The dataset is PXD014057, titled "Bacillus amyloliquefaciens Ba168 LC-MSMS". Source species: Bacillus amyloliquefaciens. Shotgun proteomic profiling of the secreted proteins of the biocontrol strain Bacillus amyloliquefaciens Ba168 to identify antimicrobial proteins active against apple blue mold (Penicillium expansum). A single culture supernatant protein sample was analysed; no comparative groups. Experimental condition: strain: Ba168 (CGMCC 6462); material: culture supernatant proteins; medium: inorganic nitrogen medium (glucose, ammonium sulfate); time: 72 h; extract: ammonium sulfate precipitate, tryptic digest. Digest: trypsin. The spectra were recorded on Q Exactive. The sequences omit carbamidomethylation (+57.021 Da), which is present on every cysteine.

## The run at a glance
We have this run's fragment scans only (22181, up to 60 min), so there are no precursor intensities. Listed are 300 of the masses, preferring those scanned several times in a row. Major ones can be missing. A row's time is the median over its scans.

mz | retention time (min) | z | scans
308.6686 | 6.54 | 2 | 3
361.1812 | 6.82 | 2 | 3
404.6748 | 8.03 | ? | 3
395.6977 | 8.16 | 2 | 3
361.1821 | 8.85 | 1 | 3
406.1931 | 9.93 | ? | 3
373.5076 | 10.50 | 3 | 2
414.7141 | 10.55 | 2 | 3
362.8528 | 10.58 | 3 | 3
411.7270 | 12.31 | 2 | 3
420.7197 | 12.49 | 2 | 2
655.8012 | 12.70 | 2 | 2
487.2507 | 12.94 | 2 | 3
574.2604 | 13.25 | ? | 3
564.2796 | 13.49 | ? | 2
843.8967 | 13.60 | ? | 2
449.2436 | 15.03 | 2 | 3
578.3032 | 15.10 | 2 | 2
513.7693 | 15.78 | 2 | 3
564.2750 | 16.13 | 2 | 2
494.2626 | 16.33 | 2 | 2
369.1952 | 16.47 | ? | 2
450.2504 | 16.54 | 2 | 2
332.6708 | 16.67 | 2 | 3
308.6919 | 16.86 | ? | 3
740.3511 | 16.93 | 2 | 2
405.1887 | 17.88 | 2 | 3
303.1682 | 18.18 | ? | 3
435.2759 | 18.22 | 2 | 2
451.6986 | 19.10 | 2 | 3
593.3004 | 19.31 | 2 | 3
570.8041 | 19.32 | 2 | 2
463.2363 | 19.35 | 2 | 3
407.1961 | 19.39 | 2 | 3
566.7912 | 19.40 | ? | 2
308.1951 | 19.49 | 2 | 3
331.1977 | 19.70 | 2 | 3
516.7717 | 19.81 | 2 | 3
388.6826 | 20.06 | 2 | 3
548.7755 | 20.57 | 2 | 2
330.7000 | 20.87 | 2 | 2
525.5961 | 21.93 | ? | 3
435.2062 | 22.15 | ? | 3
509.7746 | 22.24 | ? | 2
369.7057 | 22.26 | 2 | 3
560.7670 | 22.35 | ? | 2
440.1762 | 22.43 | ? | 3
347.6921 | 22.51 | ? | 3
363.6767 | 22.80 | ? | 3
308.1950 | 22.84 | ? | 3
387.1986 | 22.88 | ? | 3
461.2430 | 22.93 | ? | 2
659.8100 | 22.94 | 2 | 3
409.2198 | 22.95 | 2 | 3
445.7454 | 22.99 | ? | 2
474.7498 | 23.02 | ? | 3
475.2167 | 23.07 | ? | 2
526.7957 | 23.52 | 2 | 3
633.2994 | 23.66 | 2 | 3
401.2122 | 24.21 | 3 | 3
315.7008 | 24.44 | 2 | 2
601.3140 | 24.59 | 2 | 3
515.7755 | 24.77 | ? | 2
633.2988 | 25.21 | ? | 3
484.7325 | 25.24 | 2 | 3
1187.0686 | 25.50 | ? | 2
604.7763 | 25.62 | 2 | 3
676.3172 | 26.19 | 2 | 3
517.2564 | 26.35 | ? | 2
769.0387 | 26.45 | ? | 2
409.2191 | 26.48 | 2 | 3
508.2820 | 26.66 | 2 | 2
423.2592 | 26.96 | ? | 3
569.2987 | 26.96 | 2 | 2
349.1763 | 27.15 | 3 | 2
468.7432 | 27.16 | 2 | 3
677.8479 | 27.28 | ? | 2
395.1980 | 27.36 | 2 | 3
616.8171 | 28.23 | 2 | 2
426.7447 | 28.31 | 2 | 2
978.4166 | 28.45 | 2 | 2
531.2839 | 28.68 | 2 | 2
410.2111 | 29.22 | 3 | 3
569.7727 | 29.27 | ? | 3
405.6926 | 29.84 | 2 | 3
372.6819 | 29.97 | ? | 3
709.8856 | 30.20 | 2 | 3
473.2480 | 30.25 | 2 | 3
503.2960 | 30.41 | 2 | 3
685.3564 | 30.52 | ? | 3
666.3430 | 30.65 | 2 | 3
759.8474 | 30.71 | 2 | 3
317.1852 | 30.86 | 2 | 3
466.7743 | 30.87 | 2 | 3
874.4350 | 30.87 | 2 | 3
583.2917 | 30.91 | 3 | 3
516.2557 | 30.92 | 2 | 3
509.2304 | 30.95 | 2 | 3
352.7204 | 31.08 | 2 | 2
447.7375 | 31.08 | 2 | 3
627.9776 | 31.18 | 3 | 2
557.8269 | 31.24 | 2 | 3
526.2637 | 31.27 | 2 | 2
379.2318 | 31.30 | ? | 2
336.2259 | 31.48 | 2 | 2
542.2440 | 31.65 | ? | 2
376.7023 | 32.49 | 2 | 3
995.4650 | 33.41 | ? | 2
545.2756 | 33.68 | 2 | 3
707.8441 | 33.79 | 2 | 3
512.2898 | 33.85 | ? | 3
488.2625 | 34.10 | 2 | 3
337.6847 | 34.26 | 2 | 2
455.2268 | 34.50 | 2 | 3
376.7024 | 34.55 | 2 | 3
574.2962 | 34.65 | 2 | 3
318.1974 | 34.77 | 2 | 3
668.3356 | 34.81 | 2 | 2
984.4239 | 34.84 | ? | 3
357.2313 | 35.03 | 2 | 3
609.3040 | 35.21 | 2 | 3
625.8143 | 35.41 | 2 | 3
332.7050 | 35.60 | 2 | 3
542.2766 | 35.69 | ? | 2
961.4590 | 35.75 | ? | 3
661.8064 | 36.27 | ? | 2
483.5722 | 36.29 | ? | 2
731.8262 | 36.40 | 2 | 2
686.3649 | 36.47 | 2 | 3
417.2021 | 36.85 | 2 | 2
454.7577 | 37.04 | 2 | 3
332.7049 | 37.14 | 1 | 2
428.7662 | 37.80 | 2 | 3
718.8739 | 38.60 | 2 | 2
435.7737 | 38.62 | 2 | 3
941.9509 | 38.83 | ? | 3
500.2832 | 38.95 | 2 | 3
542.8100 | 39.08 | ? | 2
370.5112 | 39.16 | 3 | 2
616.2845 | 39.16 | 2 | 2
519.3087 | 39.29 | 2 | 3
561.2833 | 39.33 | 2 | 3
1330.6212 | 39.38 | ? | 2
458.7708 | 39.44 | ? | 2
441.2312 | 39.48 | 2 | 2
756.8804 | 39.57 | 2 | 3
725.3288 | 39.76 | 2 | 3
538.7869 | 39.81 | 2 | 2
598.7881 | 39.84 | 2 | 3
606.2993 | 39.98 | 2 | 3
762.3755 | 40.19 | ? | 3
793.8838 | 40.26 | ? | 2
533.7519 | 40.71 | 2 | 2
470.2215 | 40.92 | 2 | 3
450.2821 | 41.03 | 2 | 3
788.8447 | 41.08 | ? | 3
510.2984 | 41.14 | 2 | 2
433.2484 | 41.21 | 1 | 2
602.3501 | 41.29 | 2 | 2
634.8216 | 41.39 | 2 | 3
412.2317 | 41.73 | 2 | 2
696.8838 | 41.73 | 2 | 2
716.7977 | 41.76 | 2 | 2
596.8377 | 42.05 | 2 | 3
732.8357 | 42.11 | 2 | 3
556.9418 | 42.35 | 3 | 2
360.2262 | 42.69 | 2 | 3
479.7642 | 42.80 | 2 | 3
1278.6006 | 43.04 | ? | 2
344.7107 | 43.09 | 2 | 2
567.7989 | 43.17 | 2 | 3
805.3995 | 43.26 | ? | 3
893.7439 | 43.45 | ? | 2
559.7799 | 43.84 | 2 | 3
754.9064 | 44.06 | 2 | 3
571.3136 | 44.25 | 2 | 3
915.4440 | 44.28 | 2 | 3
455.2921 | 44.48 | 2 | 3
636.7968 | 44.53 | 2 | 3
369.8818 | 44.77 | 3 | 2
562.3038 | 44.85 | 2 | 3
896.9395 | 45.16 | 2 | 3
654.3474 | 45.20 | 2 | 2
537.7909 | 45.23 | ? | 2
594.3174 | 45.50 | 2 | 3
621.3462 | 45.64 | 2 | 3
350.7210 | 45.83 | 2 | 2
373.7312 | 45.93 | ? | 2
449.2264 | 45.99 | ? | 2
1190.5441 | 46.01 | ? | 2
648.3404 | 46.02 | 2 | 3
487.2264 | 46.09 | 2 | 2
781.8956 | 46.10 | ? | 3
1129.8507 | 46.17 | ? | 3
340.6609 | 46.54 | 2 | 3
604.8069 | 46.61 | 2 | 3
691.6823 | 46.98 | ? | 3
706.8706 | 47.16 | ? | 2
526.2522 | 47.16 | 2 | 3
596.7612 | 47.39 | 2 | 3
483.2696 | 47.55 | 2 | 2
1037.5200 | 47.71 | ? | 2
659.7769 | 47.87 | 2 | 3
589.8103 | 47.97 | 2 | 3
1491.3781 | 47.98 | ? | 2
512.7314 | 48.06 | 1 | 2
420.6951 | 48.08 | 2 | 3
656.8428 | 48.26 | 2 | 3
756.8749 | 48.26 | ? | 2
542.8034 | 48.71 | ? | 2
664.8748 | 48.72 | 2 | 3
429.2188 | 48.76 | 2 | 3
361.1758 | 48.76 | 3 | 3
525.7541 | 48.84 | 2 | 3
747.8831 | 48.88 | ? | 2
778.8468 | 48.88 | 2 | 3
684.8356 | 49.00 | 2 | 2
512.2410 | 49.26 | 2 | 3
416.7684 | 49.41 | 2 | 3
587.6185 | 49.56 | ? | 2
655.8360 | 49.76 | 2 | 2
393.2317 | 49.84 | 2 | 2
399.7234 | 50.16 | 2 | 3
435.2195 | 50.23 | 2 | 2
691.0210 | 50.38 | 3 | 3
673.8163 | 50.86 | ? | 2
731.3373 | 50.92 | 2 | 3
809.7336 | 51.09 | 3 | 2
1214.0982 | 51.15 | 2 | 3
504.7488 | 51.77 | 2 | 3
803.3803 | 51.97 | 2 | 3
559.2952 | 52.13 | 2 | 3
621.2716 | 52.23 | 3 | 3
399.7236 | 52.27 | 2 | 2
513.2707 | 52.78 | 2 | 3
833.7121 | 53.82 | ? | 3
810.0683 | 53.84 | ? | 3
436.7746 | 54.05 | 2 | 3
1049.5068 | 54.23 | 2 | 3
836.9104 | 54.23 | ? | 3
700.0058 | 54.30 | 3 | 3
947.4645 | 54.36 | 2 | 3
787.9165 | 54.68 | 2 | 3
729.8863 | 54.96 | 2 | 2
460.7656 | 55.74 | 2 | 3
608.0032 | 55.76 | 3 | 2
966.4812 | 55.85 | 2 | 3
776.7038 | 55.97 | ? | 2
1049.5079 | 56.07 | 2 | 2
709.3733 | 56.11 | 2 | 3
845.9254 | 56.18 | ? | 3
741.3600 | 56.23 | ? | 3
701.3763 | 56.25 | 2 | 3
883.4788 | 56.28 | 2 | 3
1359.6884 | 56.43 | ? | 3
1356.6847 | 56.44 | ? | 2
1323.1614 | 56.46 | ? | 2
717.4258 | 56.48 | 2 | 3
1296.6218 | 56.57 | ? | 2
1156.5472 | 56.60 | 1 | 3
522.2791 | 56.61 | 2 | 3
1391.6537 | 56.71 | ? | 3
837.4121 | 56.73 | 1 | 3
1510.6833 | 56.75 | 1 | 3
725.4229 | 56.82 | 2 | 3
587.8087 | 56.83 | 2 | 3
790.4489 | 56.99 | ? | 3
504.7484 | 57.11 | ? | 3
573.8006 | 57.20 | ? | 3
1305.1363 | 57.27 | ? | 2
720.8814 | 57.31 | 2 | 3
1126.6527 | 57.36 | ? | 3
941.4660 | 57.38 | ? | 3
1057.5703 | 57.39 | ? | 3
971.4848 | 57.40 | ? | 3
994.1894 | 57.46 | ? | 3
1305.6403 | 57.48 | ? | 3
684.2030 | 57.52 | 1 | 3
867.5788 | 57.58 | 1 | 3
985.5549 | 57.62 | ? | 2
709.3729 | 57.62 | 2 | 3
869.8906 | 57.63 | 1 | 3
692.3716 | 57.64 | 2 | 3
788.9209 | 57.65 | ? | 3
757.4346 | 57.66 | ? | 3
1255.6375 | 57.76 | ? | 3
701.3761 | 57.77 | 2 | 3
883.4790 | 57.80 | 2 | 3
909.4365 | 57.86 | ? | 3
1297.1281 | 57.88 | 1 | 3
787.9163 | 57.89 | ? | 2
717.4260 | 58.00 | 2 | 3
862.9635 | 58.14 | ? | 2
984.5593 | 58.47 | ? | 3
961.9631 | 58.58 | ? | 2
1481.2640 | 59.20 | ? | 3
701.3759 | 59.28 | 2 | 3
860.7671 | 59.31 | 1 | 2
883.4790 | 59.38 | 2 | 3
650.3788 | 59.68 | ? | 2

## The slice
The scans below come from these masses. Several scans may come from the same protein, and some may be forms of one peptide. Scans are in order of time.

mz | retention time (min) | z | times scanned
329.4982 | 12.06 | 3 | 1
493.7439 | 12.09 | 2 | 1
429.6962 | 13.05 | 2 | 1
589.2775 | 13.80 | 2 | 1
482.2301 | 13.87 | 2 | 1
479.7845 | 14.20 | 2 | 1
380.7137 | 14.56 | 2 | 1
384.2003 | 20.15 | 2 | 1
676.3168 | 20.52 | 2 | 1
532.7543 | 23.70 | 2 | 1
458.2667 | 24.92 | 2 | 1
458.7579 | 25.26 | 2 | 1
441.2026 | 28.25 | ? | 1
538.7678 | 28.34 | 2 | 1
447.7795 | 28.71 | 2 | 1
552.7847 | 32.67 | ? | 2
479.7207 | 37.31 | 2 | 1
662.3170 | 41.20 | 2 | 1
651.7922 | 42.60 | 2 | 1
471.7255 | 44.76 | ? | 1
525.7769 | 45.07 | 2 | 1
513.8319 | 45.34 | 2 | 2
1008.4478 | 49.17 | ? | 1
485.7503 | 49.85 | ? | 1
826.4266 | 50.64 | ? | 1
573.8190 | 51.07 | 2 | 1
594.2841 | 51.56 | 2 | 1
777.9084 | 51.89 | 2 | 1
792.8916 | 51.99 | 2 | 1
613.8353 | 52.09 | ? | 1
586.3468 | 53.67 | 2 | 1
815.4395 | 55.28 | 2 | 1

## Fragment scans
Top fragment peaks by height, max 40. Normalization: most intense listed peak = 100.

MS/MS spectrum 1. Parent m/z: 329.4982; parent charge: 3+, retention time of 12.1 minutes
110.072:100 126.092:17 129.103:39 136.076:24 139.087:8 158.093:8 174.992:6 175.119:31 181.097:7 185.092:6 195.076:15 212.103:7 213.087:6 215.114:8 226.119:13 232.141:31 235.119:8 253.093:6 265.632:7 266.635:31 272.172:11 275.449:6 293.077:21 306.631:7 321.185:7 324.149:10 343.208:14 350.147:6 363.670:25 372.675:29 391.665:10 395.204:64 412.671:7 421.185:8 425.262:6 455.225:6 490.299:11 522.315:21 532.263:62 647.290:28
Candidate sequences:
* KNPDHYGR: almost certain, 99%
Fragment matches: y1 = 175.119, y2 = 232.141, y3 = 395.204, y4 = 532.263, y4++ = 266.635, y5 = 647.290, y5++ = 324.149, y6++ = 372.675, b4 = 455.225, y1-NH3 = 158.093, y2-NH3 = 215.114, y6-H2O++ = 363.670, y7-NH3++ = 421.185, b2-NH3 = 226.119, internal PD-CO = 185.092, internal NP = 212.103, internal PD = 213.087, internal DH = 253.093, internal PDH = 350.147, Imm-H = 110.072, Imm-Y = 136.076

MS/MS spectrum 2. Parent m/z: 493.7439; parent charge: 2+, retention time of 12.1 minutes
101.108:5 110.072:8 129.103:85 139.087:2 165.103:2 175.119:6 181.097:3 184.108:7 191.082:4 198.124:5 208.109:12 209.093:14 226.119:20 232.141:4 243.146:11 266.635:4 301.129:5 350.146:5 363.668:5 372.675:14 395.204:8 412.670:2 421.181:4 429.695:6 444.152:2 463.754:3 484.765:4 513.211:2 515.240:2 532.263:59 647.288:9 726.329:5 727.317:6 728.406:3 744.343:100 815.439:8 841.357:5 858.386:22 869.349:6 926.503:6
Same neutral mass as scan 1, at another charge and at about the same time. Shared peaks include that scan's y1, y2, y3, y4, y4++, y5 and y6++.
Candidate sequences:
* KNPDHYGR: almost certain, 99%
Fragment matches: y1 = 175.119, y2 = 232.141, y3 = 395.204, y4 = 532.263, y4++ = 266.635, y5 = 647.288, y6 = 744.343, y6++ = 372.675, y7 = 858.386, y7++ = 429.695, b2 = 243.146, y4-NH3 = 515.240, y6-H2O = 726.329, y6-NH3 = 727.317, y6-H2O++ = 363.668, y7-NH3 = 841.357, y7-NH3++ = 421.181, b2-NH3 = 226.119, a1 = 101.108, internal HY = 301.129, internal PDH = 350.146, internal PDHY = 513.211, Imm-H = 110.072

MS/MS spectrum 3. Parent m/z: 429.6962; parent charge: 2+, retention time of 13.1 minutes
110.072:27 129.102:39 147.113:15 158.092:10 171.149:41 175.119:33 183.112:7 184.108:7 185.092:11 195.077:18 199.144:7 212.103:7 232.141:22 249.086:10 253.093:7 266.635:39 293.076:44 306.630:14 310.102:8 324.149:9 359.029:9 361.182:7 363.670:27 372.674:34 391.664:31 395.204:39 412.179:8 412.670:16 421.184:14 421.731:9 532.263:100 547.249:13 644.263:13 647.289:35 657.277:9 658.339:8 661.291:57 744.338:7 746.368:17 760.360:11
Against scan 1, this peptide measures about 128.09 Da lighter. Shared peaks include scan 1's y1, y2, y3, y4, y4++, y5, y5++ and y6++.
Candidate sequences:
* NPDHYGR: almost certain, 99%
Fragment matches: y1 = 175.119, y2 = 232.141, y3 = 395.204, y4 = 532.263, y4++ = 266.635, y5 = 647.289, y5++ = 324.149, y6 = 744.338, y6++ = 372.674, b2 = 212.103, y1-NH3 = 158.092, y6-H2O++ = 363.670, b2-NH3 = 195.077, b3-NH3 = 310.102, a2 = 184.108, prec-NH3++ = 421.184, internal DH = 253.093, Imm-H = 110.072
Likely also present: VVNGEADR (2+, m/z 430.22): b2 = 199.144, y3 = 361.182, y5 = 547.249, y6 = 661.291, y7 = 760.360

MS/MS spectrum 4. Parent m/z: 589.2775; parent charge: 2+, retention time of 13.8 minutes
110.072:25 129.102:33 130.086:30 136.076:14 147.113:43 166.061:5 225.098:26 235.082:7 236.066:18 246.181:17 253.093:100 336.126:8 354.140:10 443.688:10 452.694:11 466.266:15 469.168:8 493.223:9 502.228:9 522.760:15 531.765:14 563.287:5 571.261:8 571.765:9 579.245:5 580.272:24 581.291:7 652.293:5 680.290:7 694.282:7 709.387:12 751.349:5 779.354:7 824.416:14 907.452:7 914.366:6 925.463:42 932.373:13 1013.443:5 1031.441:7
Candidate sequences:
* DHTDKDGYVK: almost certain, 99%
Fragment matches: y1 = 147.113, y2 = 246.181, y4 = 466.266, y5 = 581.291, y6 = 709.387, y7 = 824.416, y8 = 925.463, y9++ = 531.765, b2 = 253.093, b3 = 354.140, b4 = 469.168, b8 = 932.373, b9 = 1031.441, y1-H2O = 129.102, y1-NH3 = 130.086, y5-H2O = 563.287, y8-H2O = 907.452, y9-H2O++ = 522.760, b2-H2O = 235.082, b3-H2O = 336.126, b6-H2O = 694.282, b8-H2O = 914.366, a2 = 225.098, prec-H2O++ = 580.272, Imm-H = 110.072, Imm-Y = 136.076

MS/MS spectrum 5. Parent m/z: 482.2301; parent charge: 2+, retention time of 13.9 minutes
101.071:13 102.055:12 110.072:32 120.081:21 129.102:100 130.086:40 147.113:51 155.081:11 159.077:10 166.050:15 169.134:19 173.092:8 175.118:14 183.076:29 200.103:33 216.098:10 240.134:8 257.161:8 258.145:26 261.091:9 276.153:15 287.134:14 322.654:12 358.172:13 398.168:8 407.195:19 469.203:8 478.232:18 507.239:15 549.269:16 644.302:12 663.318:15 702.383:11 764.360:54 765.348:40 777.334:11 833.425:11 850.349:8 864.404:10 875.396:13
Candidate sequences:
* AQTNAAMEK: almost certain, 99%
Fragment matches: y1 = 147.113, y2 = 276.153, y3 = 407.195, y4 = 478.232, y5 = 549.269, y6 = 663.318, y7 = 764.360, b2 = 200.103, y1-H2O = 129.102, y1-NH3 = 130.086, y2-H2O = 258.145, y8-NH3 = 875.396, b2-NH3 = 183.076, b4-NH3 = 398.168, b5-NH3 = 469.203, internal TN = 216.098, internal ME = 261.091, internal TNA = 287.134, internal TNAA = 358.172, Imm-Q = 101.071, Imm-E = 102.055

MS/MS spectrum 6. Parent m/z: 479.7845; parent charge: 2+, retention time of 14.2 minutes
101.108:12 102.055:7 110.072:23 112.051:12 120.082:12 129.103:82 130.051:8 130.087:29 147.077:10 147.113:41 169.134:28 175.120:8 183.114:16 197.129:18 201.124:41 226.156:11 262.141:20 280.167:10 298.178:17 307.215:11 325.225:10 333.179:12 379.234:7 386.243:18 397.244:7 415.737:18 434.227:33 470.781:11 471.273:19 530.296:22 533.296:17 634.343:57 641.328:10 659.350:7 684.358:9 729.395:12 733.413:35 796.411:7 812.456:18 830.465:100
Candidate sequences:
* KPVTVTADK: highly likely, 90%
Fragment matches: y1 = 147.113, y2 = 262.141, y3 = 333.179, y4 = 434.227, y5 = 533.296, y6 = 634.343, y7 = 733.413, y8 = 830.465, y8++ = 415.737, b2 = 226.156, b3 = 325.225, b8 = 812.456, y1-H2O = 129.103, y1-NH3 = 130.087, b3-H2O = 307.215, a1 = 101.108, prec-H2O++ = 470.781, prec-NH3++ = 471.273, internal PV-CO = 169.134, internal VT-H2O = 183.114, internal PV = 197.129, internal VT = 201.124, internal PVT-H2O = 280.167, internal PVT = 298.178, internal PVTV = 397.244

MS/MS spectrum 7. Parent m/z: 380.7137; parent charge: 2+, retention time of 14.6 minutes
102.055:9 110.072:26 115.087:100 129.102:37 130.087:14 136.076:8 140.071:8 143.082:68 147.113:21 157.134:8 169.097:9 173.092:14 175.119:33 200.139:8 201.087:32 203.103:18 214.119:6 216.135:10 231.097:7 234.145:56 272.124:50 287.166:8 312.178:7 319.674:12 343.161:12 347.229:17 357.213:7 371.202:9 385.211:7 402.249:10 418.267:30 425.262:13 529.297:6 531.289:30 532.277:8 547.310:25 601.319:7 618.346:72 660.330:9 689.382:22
Candidate sequences:
* AAAEAISK: almost certain, 99%
Fragment matches: y1 = 147.113, y2 = 234.145, y3 = 347.229, y4 = 418.267, y5 = 547.310, y6 = 618.346, y7 = 689.382, b2 = 143.082, b3 = 214.119, b4 = 343.161, y1-H2O = 129.102, y1-NH3 = 130.087, y2-H2O = 216.135, y5-H2O = 529.297, y6-NH3 = 601.319, a2 = 115.087, internal AE-CO = 173.092, internal AE = 201.087, internal AAE = 272.124, internal AEAI = 385.211, Imm-E = 102.055

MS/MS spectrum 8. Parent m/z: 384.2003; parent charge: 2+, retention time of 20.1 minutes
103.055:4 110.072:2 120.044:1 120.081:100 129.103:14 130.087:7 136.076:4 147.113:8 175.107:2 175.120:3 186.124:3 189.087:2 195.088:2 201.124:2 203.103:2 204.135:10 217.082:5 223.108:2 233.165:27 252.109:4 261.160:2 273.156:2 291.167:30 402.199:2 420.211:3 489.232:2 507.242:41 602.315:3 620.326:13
Candidate sequences:
* FLSESGK: almost certain, 99%
Fragment matches: y1 = 147.113, y2 = 204.135, y3 = 291.167, y4 = 420.211, y5 = 507.242, y6 = 620.326, b2 = 261.160, y1-H2O = 129.103, y1-NH3 = 130.087, y2-H2O = 186.124, y3-H2O = 273.156, y4-H2O = 402.199, y5-H2O = 489.232, y6-H2O = 602.315, a2 = 233.165, internal SE-CO = 189.087, internal LS = 201.124, internal SE = 217.082, Imm-F = 120.081

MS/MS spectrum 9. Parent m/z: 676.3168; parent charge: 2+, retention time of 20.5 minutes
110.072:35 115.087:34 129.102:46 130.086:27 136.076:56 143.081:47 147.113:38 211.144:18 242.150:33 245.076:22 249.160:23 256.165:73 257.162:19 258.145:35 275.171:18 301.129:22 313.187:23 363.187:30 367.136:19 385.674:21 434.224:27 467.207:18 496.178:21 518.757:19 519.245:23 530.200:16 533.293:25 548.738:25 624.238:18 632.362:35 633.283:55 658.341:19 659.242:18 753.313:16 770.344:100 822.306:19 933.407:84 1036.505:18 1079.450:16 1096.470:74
Candidate sequences:
* AAIYYHNDEQK: almost certain, 99%
Fragment matches: y1 = 147.113, y2 = 275.171, y4 = 519.245, y5 = 633.283, y6 = 770.344, y6++ = 385.674, y7 = 933.407, y7++ = 467.207, y8 = 1096.470, y8++ = 548.738, b2 = 143.081, b3 = 256.165, y1-H2O = 129.102, y1-NH3 = 130.086, y2-H2O = 257.162, y2-NH3 = 258.145, y6-NH3 = 753.313, y8-NH3 = 1079.450, a2 = 115.087, internal DE = 245.076, internal YH = 301.129, internal HND = 367.136, internal HNDE = 496.178, internal YHND = 530.200, Imm-H = 110.072, Imm-Y = 136.076

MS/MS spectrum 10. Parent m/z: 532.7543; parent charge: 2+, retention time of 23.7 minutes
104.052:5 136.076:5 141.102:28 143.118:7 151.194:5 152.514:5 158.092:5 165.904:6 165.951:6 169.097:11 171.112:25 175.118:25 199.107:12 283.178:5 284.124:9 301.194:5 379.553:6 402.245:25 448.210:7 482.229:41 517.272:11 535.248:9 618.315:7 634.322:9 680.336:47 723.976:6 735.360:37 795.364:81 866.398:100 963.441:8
Candidate sequences:
* TPADYDQVR: almost certain, 99%
Fragment matches: y1 = 175.118, y3 = 402.245, y4 = 517.272, y5 = 680.336, y6 = 795.364, y7 = 866.398, y8 = 963.441, y8++ = 482.229, b2 = 199.107, y1-NH3 = 158.092, a2 = 171.112, internal PA-CO = 141.102, internal PA = 169.097, internal PAD = 284.124, Imm-Y = 136.076

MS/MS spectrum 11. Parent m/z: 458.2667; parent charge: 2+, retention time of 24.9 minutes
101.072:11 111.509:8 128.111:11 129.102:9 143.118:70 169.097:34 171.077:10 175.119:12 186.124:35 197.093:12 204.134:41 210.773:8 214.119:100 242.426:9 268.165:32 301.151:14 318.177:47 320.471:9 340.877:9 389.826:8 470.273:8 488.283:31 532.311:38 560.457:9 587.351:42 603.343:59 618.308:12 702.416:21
Candidate sequences:
* VNVATINGK: almost certain, 99%
Fragment matches: y2 = 204.134, y3 = 318.177, y5 = 532.311, y6 = 603.343, y7 = 702.416, b2 = 214.119, y1-H2O = 129.102, y3-NH3 = 301.151, b2-NH3 = 197.093, a2 = 186.124

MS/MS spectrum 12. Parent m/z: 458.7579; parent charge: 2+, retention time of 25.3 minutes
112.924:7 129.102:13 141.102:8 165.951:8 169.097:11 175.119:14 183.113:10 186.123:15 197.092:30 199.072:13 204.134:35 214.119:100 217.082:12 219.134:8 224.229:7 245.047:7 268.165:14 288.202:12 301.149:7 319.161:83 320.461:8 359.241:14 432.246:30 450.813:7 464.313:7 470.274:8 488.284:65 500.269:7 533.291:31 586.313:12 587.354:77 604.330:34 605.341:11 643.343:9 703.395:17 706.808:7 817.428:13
Candidate sequences:
* VNVATIDGK: almost certain, 99%
Fragment matches: y2 = 204.134, y3 = 319.161, y4 = 432.246, y5 = 533.291, y6 = 604.330, y7 = 703.395, y8 = 817.428, b2 = 214.119, y1-H2O = 129.102, y3-H2O = 301.149, y6-H2O = 586.313, b2-NH3 = 197.092, a2 = 186.123

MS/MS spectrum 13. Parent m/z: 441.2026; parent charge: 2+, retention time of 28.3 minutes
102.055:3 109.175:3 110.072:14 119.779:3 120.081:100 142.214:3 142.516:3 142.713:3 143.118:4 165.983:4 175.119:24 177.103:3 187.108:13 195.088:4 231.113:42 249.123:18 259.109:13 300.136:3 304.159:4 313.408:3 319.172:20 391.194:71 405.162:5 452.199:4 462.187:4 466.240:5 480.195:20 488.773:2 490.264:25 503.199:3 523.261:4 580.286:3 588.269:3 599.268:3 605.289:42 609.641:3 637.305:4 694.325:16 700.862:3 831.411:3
Candidate sequences:
* EFDVSER: almost certain, 99%
Fragment matches: y1 = 175.119, y2 = 304.159, y3 = 391.194, y4 = 490.264, y5 = 605.289, y5-NH3 = 588.269, b2-H2O = 259.109, a1 = 102.055, a2 = 249.123, internal VS = 187.108, Imm-F = 120.081

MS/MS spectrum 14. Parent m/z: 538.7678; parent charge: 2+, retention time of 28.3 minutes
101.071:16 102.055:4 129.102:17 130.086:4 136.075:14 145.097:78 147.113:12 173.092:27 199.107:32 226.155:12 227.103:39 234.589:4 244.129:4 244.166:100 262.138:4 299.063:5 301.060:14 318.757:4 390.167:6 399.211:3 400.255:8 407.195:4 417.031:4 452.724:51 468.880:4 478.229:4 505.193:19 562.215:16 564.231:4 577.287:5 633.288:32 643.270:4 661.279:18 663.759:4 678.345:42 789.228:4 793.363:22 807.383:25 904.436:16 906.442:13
Candidate sequences:
* TAPEYDGVPK: almost certain, 99%
Fragment matches: y1 = 147.113, y2 = 244.166, y4 = 400.255, y6 = 678.345, y7 = 807.383, y8 = 904.436, y8++ = 452.724, b2 = 173.092, y1-H2O = 129.102, y1-NH3 = 130.086, y2-H2O = 226.155, a2 = 145.097, internal PE-CO = 199.107, internal PE = 227.103, internal PEY = 390.167, internal PEYD = 505.193, internal PEYDG = 562.215, internal PEYDGV = 661.279, Imm-E = 102.055, Imm-Y = 136.075

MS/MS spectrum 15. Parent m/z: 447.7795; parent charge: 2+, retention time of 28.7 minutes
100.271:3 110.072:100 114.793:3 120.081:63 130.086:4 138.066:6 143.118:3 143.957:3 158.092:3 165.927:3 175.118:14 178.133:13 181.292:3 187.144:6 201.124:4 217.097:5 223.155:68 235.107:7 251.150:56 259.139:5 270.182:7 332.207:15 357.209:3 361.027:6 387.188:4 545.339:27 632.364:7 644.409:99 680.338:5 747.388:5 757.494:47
Candidate sequences:
* HLVGIVTR: almost certain, 99%
Fragment matches: y1 = 175.118, y5 = 545.339, y6 = 644.409, y7 = 757.494, b2 = 251.150, y1-NH3 = 158.092, y2-NH3 = 259.139, b3-H2O = 332.207, a2 = 223.155, internal VT = 201.124, internal LVG = 270.182, Imm-H = 110.072

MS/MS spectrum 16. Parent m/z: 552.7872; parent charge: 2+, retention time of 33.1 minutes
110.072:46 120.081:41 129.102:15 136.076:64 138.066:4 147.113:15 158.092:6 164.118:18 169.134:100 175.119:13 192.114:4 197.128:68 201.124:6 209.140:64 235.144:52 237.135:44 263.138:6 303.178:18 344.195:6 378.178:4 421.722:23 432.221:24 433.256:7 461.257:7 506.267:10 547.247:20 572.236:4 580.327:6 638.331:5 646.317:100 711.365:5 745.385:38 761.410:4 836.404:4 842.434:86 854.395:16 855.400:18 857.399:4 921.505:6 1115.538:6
Candidate sequences:
* YVPVVDEQR: almost certain, 99%
Fragment matches: y1 = 175.119, y2 = 303.178, y3 = 432.221, y4 = 547.247, y5 = 646.317, y6 = 745.385, y7 = 842.434, y7++ = 421.722, b2 = 263.138, y1-NH3 = 158.092, a2 = 235.144, internal VP-CO = 169.134, internal VP = 197.128, Imm-Y = 136.076

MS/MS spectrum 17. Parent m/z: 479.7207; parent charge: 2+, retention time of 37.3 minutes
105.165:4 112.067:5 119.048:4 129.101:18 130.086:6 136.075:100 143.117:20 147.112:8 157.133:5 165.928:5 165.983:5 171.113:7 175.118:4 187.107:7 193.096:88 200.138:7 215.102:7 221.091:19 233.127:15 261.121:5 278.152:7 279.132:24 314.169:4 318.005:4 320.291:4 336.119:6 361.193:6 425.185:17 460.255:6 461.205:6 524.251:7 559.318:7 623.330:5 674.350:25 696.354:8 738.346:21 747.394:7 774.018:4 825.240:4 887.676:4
Candidate sequences:
* GYDVVM(+15.99)MK: highly likely, 90%
* GYDVVMM(+15.99)K: less likely, 5%
The site of the modification is ambiguous.
Fragment matches, taking the likeliest candidate: y1 = 147.112, y2 = 278.152, y3 = 425.185, y4 = 524.251, y5 = 623.330, y6 = 738.346, b2 = 221.091, b3 = 336.119, y1-H2O = 129.101, y1-NH3 = 130.086, y2-NH3 = 261.121, y4-CH4SO = 460.255, y6-CH4SO = 674.350, a2 = 193.096, internal DV-CO = 187.107, internal DV = 215.102, internal DVV = 314.169, internal DVVM(+15.99) = 461.205, Imm-Y = 136.075

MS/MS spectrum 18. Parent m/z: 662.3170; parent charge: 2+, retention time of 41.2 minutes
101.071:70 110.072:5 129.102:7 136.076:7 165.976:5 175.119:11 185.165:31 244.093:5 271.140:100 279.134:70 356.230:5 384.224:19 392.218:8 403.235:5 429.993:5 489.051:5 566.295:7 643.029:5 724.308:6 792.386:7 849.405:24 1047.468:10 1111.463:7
Candidate sequences:
* LVDM(+15.99)GPEYLDR: almost certain, 99%
Fragment matches: y1 = 175.119, y3 = 403.235, y4 = 566.295, y6 = 792.386, y7 = 849.405, y9 = 1111.463, y9-CH4SO = 1047.468, a2 = 185.165, Imm-Y = 136.076

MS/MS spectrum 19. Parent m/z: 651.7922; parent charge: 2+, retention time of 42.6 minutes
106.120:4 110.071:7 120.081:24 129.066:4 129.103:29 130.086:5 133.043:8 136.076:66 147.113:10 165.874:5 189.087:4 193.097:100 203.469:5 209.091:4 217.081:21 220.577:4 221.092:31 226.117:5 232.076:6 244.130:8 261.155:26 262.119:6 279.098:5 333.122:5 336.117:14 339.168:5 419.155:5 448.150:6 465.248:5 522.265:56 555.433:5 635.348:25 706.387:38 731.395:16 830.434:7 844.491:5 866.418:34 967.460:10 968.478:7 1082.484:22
Candidate sequences:
* GYDTCAIGGFNK: almost certain, 99%
Fragment matches: y1 = 147.113, y2 = 261.155, y4 = 465.248, y5 = 522.265, y6 = 635.348, y7 = 706.387, y8 = 866.418, y9 = 967.460, y10 = 1082.484, b2 = 221.092, b3 = 336.117, y1-H2O = 129.103, y1-NH3 = 130.086, y2-NH3 = 244.130, b4-H2O = 419.155, a2 = 193.097, internal DT-CO = 189.087, internal DT = 217.081, internal CA = 232.076, internal FN = 262.119, internal YD = 279.098, internal TCA = 333.122, internal DTCA = 448.150, Imm-F = 120.081, Imm-C(cam) = 133.043, Imm-Y = 136.076

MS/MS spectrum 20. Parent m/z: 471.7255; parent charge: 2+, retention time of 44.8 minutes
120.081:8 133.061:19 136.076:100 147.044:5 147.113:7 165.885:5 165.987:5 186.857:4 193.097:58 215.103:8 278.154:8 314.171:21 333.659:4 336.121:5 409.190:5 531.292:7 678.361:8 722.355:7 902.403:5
Compared with scan 17, this peptide measures about 15.99 Da lighter. Shared peaks include that scan's b3, y1 and y2. Shifted by that mass: scan 17's y3 to 409.190, y6 to 722.355.
Candidate sequences:
* GYDVVMMK: almost certain, 99%
Fragment matches: y1 = 147.113, y2 = 278.154, y3 = 409.190, y6 = 722.355, b3 = 336.121, a2 = 193.097, internal DV = 215.103, internal DVV = 314.171, Imm-Y = 136.076

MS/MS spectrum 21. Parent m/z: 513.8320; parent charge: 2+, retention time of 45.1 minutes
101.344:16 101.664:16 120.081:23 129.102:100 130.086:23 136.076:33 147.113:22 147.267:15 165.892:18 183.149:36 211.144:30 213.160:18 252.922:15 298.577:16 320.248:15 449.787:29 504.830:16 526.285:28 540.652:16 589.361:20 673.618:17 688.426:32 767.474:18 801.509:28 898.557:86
Candidate sequences:
* KPIVTDILK: almost certain, 99%
Fragment matches: y1 = 147.113, y5 = 589.361, y6 = 688.426, y7 = 801.509, y8 = 898.557, y8++ = 449.787, b7 = 767.474, y1-H2O = 129.102, y1-NH3 = 130.086, b4-NH3++ = 211.144, prec-H2O++ = 504.830, internal IV = 213.160, internal PIVTD = 526.285

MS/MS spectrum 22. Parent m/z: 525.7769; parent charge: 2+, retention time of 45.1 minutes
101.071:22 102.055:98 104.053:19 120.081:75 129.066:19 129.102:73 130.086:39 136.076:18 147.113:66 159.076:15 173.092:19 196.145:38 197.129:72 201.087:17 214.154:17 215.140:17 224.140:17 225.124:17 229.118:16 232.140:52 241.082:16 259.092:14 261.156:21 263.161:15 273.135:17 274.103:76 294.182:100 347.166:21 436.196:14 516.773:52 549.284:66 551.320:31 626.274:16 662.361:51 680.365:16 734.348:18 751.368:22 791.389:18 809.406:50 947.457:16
Candidate sequences:
* QLEESGIFK: highly likely, 95%
Fragment matches: y1 = 147.113, y2 = 294.182, y5 = 551.320, y6 = 680.365, y7 = 809.406, y1-H2O = 129.102, y1-NH3 = 130.086, y7-H2O = 791.389, b2-H2O = 224.140, b2-NH3 = 225.124, b6-H2O = 626.274, a1 = 101.071, a2 = 214.154, prec-H2O++ = 516.773, internal EE-H2O = 241.082, internal EE = 259.092, internal ESG = 274.103, Imm-E = 102.055, Imm-F = 120.081

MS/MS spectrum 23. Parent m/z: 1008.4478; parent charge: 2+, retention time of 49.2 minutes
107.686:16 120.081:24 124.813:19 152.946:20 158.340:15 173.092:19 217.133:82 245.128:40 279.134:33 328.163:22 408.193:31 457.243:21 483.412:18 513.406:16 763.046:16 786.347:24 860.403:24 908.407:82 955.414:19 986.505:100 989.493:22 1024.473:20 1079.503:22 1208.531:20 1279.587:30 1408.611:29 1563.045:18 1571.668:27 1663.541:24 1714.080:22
Candidate sequences:
* AEPFYEAEGYHQHFYK: highly likely, 90%
Fragment matches: y3 = 457.243, y8 = 1079.503, y9 = 1208.531, y10 = 1279.587, y11 = 1408.611, y12 = 1571.668, y12++ = 786.347, y14++ = 908.407, a2 = 173.092, internal PFY = 408.193, Imm-F = 120.081

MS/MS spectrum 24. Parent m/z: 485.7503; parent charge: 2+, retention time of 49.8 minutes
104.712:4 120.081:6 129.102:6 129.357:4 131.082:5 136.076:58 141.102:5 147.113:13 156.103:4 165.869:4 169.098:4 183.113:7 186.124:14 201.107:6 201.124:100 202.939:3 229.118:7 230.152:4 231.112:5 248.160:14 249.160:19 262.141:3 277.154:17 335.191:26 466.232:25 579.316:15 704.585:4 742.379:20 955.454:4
Candidate sequences:
* DLYLMSTK: almost certain, 99%
Fragment matches: y1 = 147.113, y2 = 248.160, y3 = 335.191, y4 = 466.232, y5 = 579.316, y6 = 742.379, b2 = 229.118, y1-H2O = 129.102, y2-H2O = 230.152, a2 = 201.124, internal LY-CO = 249.160, internal LY = 277.154, Imm-Y = 136.076

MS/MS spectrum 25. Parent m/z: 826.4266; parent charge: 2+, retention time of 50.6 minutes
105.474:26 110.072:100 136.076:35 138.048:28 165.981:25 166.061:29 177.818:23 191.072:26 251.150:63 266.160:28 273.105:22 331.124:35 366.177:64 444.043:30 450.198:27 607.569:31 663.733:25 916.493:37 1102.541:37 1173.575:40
Candidate sequences:
* IHDIAGEPFNINSPK: highly likely, 90%
Fragment matches: y8 = 916.493, y10 = 1102.541, y11 = 1173.575, b2 = 251.150, b3 = 366.177, Imm-H = 110.072

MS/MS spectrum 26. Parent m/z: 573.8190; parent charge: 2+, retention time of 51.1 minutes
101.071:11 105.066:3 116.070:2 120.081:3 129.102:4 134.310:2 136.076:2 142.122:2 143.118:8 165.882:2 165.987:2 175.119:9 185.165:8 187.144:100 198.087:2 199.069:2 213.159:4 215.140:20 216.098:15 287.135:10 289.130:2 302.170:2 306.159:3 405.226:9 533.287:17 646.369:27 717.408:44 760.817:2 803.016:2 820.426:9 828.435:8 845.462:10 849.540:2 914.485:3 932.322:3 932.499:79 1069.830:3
Candidate sequences:
* TLSQAIQVMR: almost certain, 99%
Fragment matches: y1 = 175.119, y2 = 306.159, y3 = 405.226, y4 = 533.287, y5 = 646.369, y6 = 717.408, y7 = 845.462, y8 = 932.499, b2 = 215.140, b3 = 302.170, y2-NH3 = 289.130, y7-NH3 = 828.435, y8-H2O = 914.485, a2 = 187.144, internal SQ-H2O = 198.087, internal SQ = 216.098, internal SQA = 287.135, Imm-Q = 101.071

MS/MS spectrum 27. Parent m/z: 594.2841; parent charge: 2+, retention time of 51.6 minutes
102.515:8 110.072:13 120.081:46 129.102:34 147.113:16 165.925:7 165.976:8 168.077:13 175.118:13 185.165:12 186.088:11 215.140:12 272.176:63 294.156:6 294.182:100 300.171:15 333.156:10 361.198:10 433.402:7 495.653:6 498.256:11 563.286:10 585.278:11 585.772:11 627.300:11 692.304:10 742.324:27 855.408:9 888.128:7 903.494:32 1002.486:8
Candidate sequences:
* QGFLDEHWR: almost certain, 99%
Fragment matches: y1 = 175.118, y2 = 361.198, y3 = 498.256, y4 = 627.300, y5 = 742.324, y6 = 855.408, y7 = 1002.486, b2 = 186.088, b3 = 333.156, b2-H2O = 168.077, prec-H2O++ = 585.278, prec-NH3++ = 585.772, Imm-H = 110.072, Imm-F = 120.081

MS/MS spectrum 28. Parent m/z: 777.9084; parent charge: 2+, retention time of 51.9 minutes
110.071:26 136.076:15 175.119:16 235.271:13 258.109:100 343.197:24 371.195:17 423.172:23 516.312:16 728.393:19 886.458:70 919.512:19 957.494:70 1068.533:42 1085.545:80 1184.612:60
Candidate sequences:
* AGEIVQAGTPDDILR: almost certain, 99%
Fragment matches: y1 = 175.119, y4 = 516.312, y6 = 728.393, y8 = 886.458, y9 = 957.494, y10 = 1085.545, y11 = 1184.612, b3 = 258.109, b4 = 371.195, y10-NH3 = 1068.533, a4 = 343.197

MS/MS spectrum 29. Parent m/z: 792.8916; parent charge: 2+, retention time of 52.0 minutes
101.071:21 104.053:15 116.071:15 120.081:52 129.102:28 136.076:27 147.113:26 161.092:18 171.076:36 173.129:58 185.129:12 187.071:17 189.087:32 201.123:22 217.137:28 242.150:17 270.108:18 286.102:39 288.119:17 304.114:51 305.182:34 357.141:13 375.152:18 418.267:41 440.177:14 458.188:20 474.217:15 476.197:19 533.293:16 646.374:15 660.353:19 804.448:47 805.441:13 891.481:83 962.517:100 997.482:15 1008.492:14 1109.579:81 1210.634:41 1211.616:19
Candidate sequences:
* STDATFASGTLDLSAK: almost certain, 99%
Fragment matches: y1 = 147.113, y3 = 305.182, y4 = 418.267, y5 = 533.293, y6 = 646.374, y8 = 804.448, y9 = 891.481, y10 = 962.517, y11 = 1109.579, y12 = 1210.634, b2 = 189.087, b3 = 304.114, b4 = 375.152, b5 = 476.197, y1-H2O = 129.102, y2-NH3 = 201.123, b2-H2O = 171.076, b3-H2O = 286.102, b4-H2O = 357.141, b5-H2O = 458.188, a2 = 161.092, internal DA = 187.071, internal TDA-H2O = 270.108, internal TDA = 288.119, Imm-F = 120.081

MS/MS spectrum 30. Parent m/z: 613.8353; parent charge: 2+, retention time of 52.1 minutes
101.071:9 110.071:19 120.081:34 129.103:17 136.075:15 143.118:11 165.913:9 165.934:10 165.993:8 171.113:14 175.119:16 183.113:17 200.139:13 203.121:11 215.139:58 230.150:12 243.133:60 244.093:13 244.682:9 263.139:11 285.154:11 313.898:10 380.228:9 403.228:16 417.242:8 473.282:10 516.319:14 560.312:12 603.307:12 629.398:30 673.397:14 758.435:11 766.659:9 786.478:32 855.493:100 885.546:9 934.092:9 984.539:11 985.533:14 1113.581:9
Candidate sequences:
* LEEPELIVER: almost certain, 99%
Fragment matches: y1 = 175.119, y3 = 403.228, y4 = 516.319, y5 = 629.398, y6 = 758.435, y7 = 855.493, y8 = 984.539, y9 = 1113.581, b2 = 243.133, a2 = 215.139

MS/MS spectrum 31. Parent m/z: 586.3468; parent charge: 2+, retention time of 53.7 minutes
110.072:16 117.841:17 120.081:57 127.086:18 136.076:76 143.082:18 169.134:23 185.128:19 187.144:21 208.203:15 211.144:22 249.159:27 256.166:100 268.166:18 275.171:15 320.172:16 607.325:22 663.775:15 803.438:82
Candidate sequences:
* AALLPVAFNQK: almost certain, 99%
Fragment matches: y2 = 275.171, y5 = 607.325, y7 = 803.438, b2 = 143.082, b3 = 256.166, internal AL = 185.128, internal LP = 211.144, internal PVA = 268.166, Imm-F = 120.081

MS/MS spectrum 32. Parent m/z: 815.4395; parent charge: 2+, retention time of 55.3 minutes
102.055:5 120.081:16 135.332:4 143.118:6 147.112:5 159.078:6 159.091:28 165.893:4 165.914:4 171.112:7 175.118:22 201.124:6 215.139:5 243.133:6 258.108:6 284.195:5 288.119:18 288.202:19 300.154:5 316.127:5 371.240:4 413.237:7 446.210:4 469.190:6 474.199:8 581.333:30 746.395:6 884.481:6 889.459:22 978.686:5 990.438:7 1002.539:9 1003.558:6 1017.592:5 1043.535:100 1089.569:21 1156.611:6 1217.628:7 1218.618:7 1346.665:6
Candidate sequences:
* IGIEQSLSDVEQALK: almost certain, 99%
Fragment matches: y1 = 147.112, y8 = 889.459, y9 = 1002.539, y10 = 1089.569, y11 = 1217.628, y12 = 1346.665, b2 = 171.112, b3 = 284.195, b4 = 413.237, a2 = 143.118, internal GIE = 300.154, Imm-E = 102.055

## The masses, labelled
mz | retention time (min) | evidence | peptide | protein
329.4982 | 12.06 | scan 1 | KNPDHYGR | msrA
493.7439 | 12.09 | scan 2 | KNPDHYGR | msrA
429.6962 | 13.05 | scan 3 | NPDHYGR | msrA
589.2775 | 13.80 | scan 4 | DHTDKDGYVK | tasA
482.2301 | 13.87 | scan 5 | AQTNAAMEK | M20 peptidase aminoacylase family protein (A0AAP3YGJ5)
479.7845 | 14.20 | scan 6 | KPVTVTADK | opuCA
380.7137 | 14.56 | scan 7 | AAAEAISK | tasA
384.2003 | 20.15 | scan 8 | FLSESGK | tasA
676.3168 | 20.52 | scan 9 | AAIYYHNDEQK | msrA
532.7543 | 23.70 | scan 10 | TPADYDQVR | tasA
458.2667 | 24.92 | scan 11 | VNVATINGK | tasA
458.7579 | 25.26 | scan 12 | VNVATIDGK | tasA (or a close relative)
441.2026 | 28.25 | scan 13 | EFDVSER | Nitroreductase family protein (A0AAP4DGE8)
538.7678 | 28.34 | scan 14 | TAPEYDGVPK | tasA
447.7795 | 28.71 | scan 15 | HLVGIVTR | opuCA
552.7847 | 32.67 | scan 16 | YVPVVDEQR | opuCA
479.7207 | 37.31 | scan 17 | GYDVVM(+15.99)MK (site uncertain) | UPF0180 protein PV946_09330 (A0A9Q3LIC7)
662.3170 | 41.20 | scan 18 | LVDM(+15.99)GPEYLDR | opuCA
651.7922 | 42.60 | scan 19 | GYDTCAIGGFNK | Nitroreductase family protein (A0AAP4DGE8)
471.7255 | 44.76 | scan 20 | GYDVVMMK | UPF0180 protein PV946_09330 (A0A9Q3LIC7)
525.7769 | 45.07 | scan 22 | QLEESGIFK | msrA
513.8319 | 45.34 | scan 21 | KPIVTDILK | msrA
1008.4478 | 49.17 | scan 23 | AEPFYEAEGYHQHFYK | msrA
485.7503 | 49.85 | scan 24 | DLYLMSTK | tasA
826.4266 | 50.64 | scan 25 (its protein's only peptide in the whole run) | IHDIAGEPFNINSPK | polA (rests on one peptide)
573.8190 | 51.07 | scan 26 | TLSQAIQVMR | opuCA
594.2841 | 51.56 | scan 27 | QGFLDEHWR | msrA
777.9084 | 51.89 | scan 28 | AGEIVQAGTPDDILR | opuCA
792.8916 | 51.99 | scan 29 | STDATFASGTLDLSAK | tasA
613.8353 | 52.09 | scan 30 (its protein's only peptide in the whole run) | LEEPELIVER | coaBC (rests on one peptide)
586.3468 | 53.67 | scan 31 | AALLPVAFNQK | Nitroreductase family protein (A0AAP4DGE8)
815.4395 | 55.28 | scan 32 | IGIEQSLSDVEQALK | UPF0180 protein PV946_09330 (A0A9Q3LIC7)

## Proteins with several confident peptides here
- Scans 1, 2, 3, 9, 21, 22, 23 and 27: 7 peptides of Peptide methionine sulfoxide reductase MsrA (msrA, A0A9Q3LCY6). These scans cover residues 99-109, 118-159 and 167-175 of its 177 residues.
- Scans 4, 7, 8, 10, 11, 12, 14, 24 and 29: 9 peptides of TasA (tasA, E4W6B9). These scans cover residues 34-49, 137-144, 148-155, 161-195 and 241-250 of its 261 residues. 1 of the peptides could also come from a close relative.
- Scans 6, 15, 16, 18, 26 and 28: 6 peptides of Quaternary amine transport ATP-binding protein (opuCA, A0AAP4DJM6). These scans cover residues 121-131, 211-225, 258-276 and 342-358 of its 379 residues.
- Scans 13, 19 and 31: 3 peptides of Nitroreductase family protein (PV946_00425, A0AAP4DGE8). These scans cover residues 59-69, 148-159 and 165-171 of its 202 residues.
- Scans 17, 20 and 32: 2 peptides of UPF0180 protein PV946_09330 (PV946_09330, A0A9Q3LIC7). These scans cover residues 5-19 and 22-29 of its 81 residues.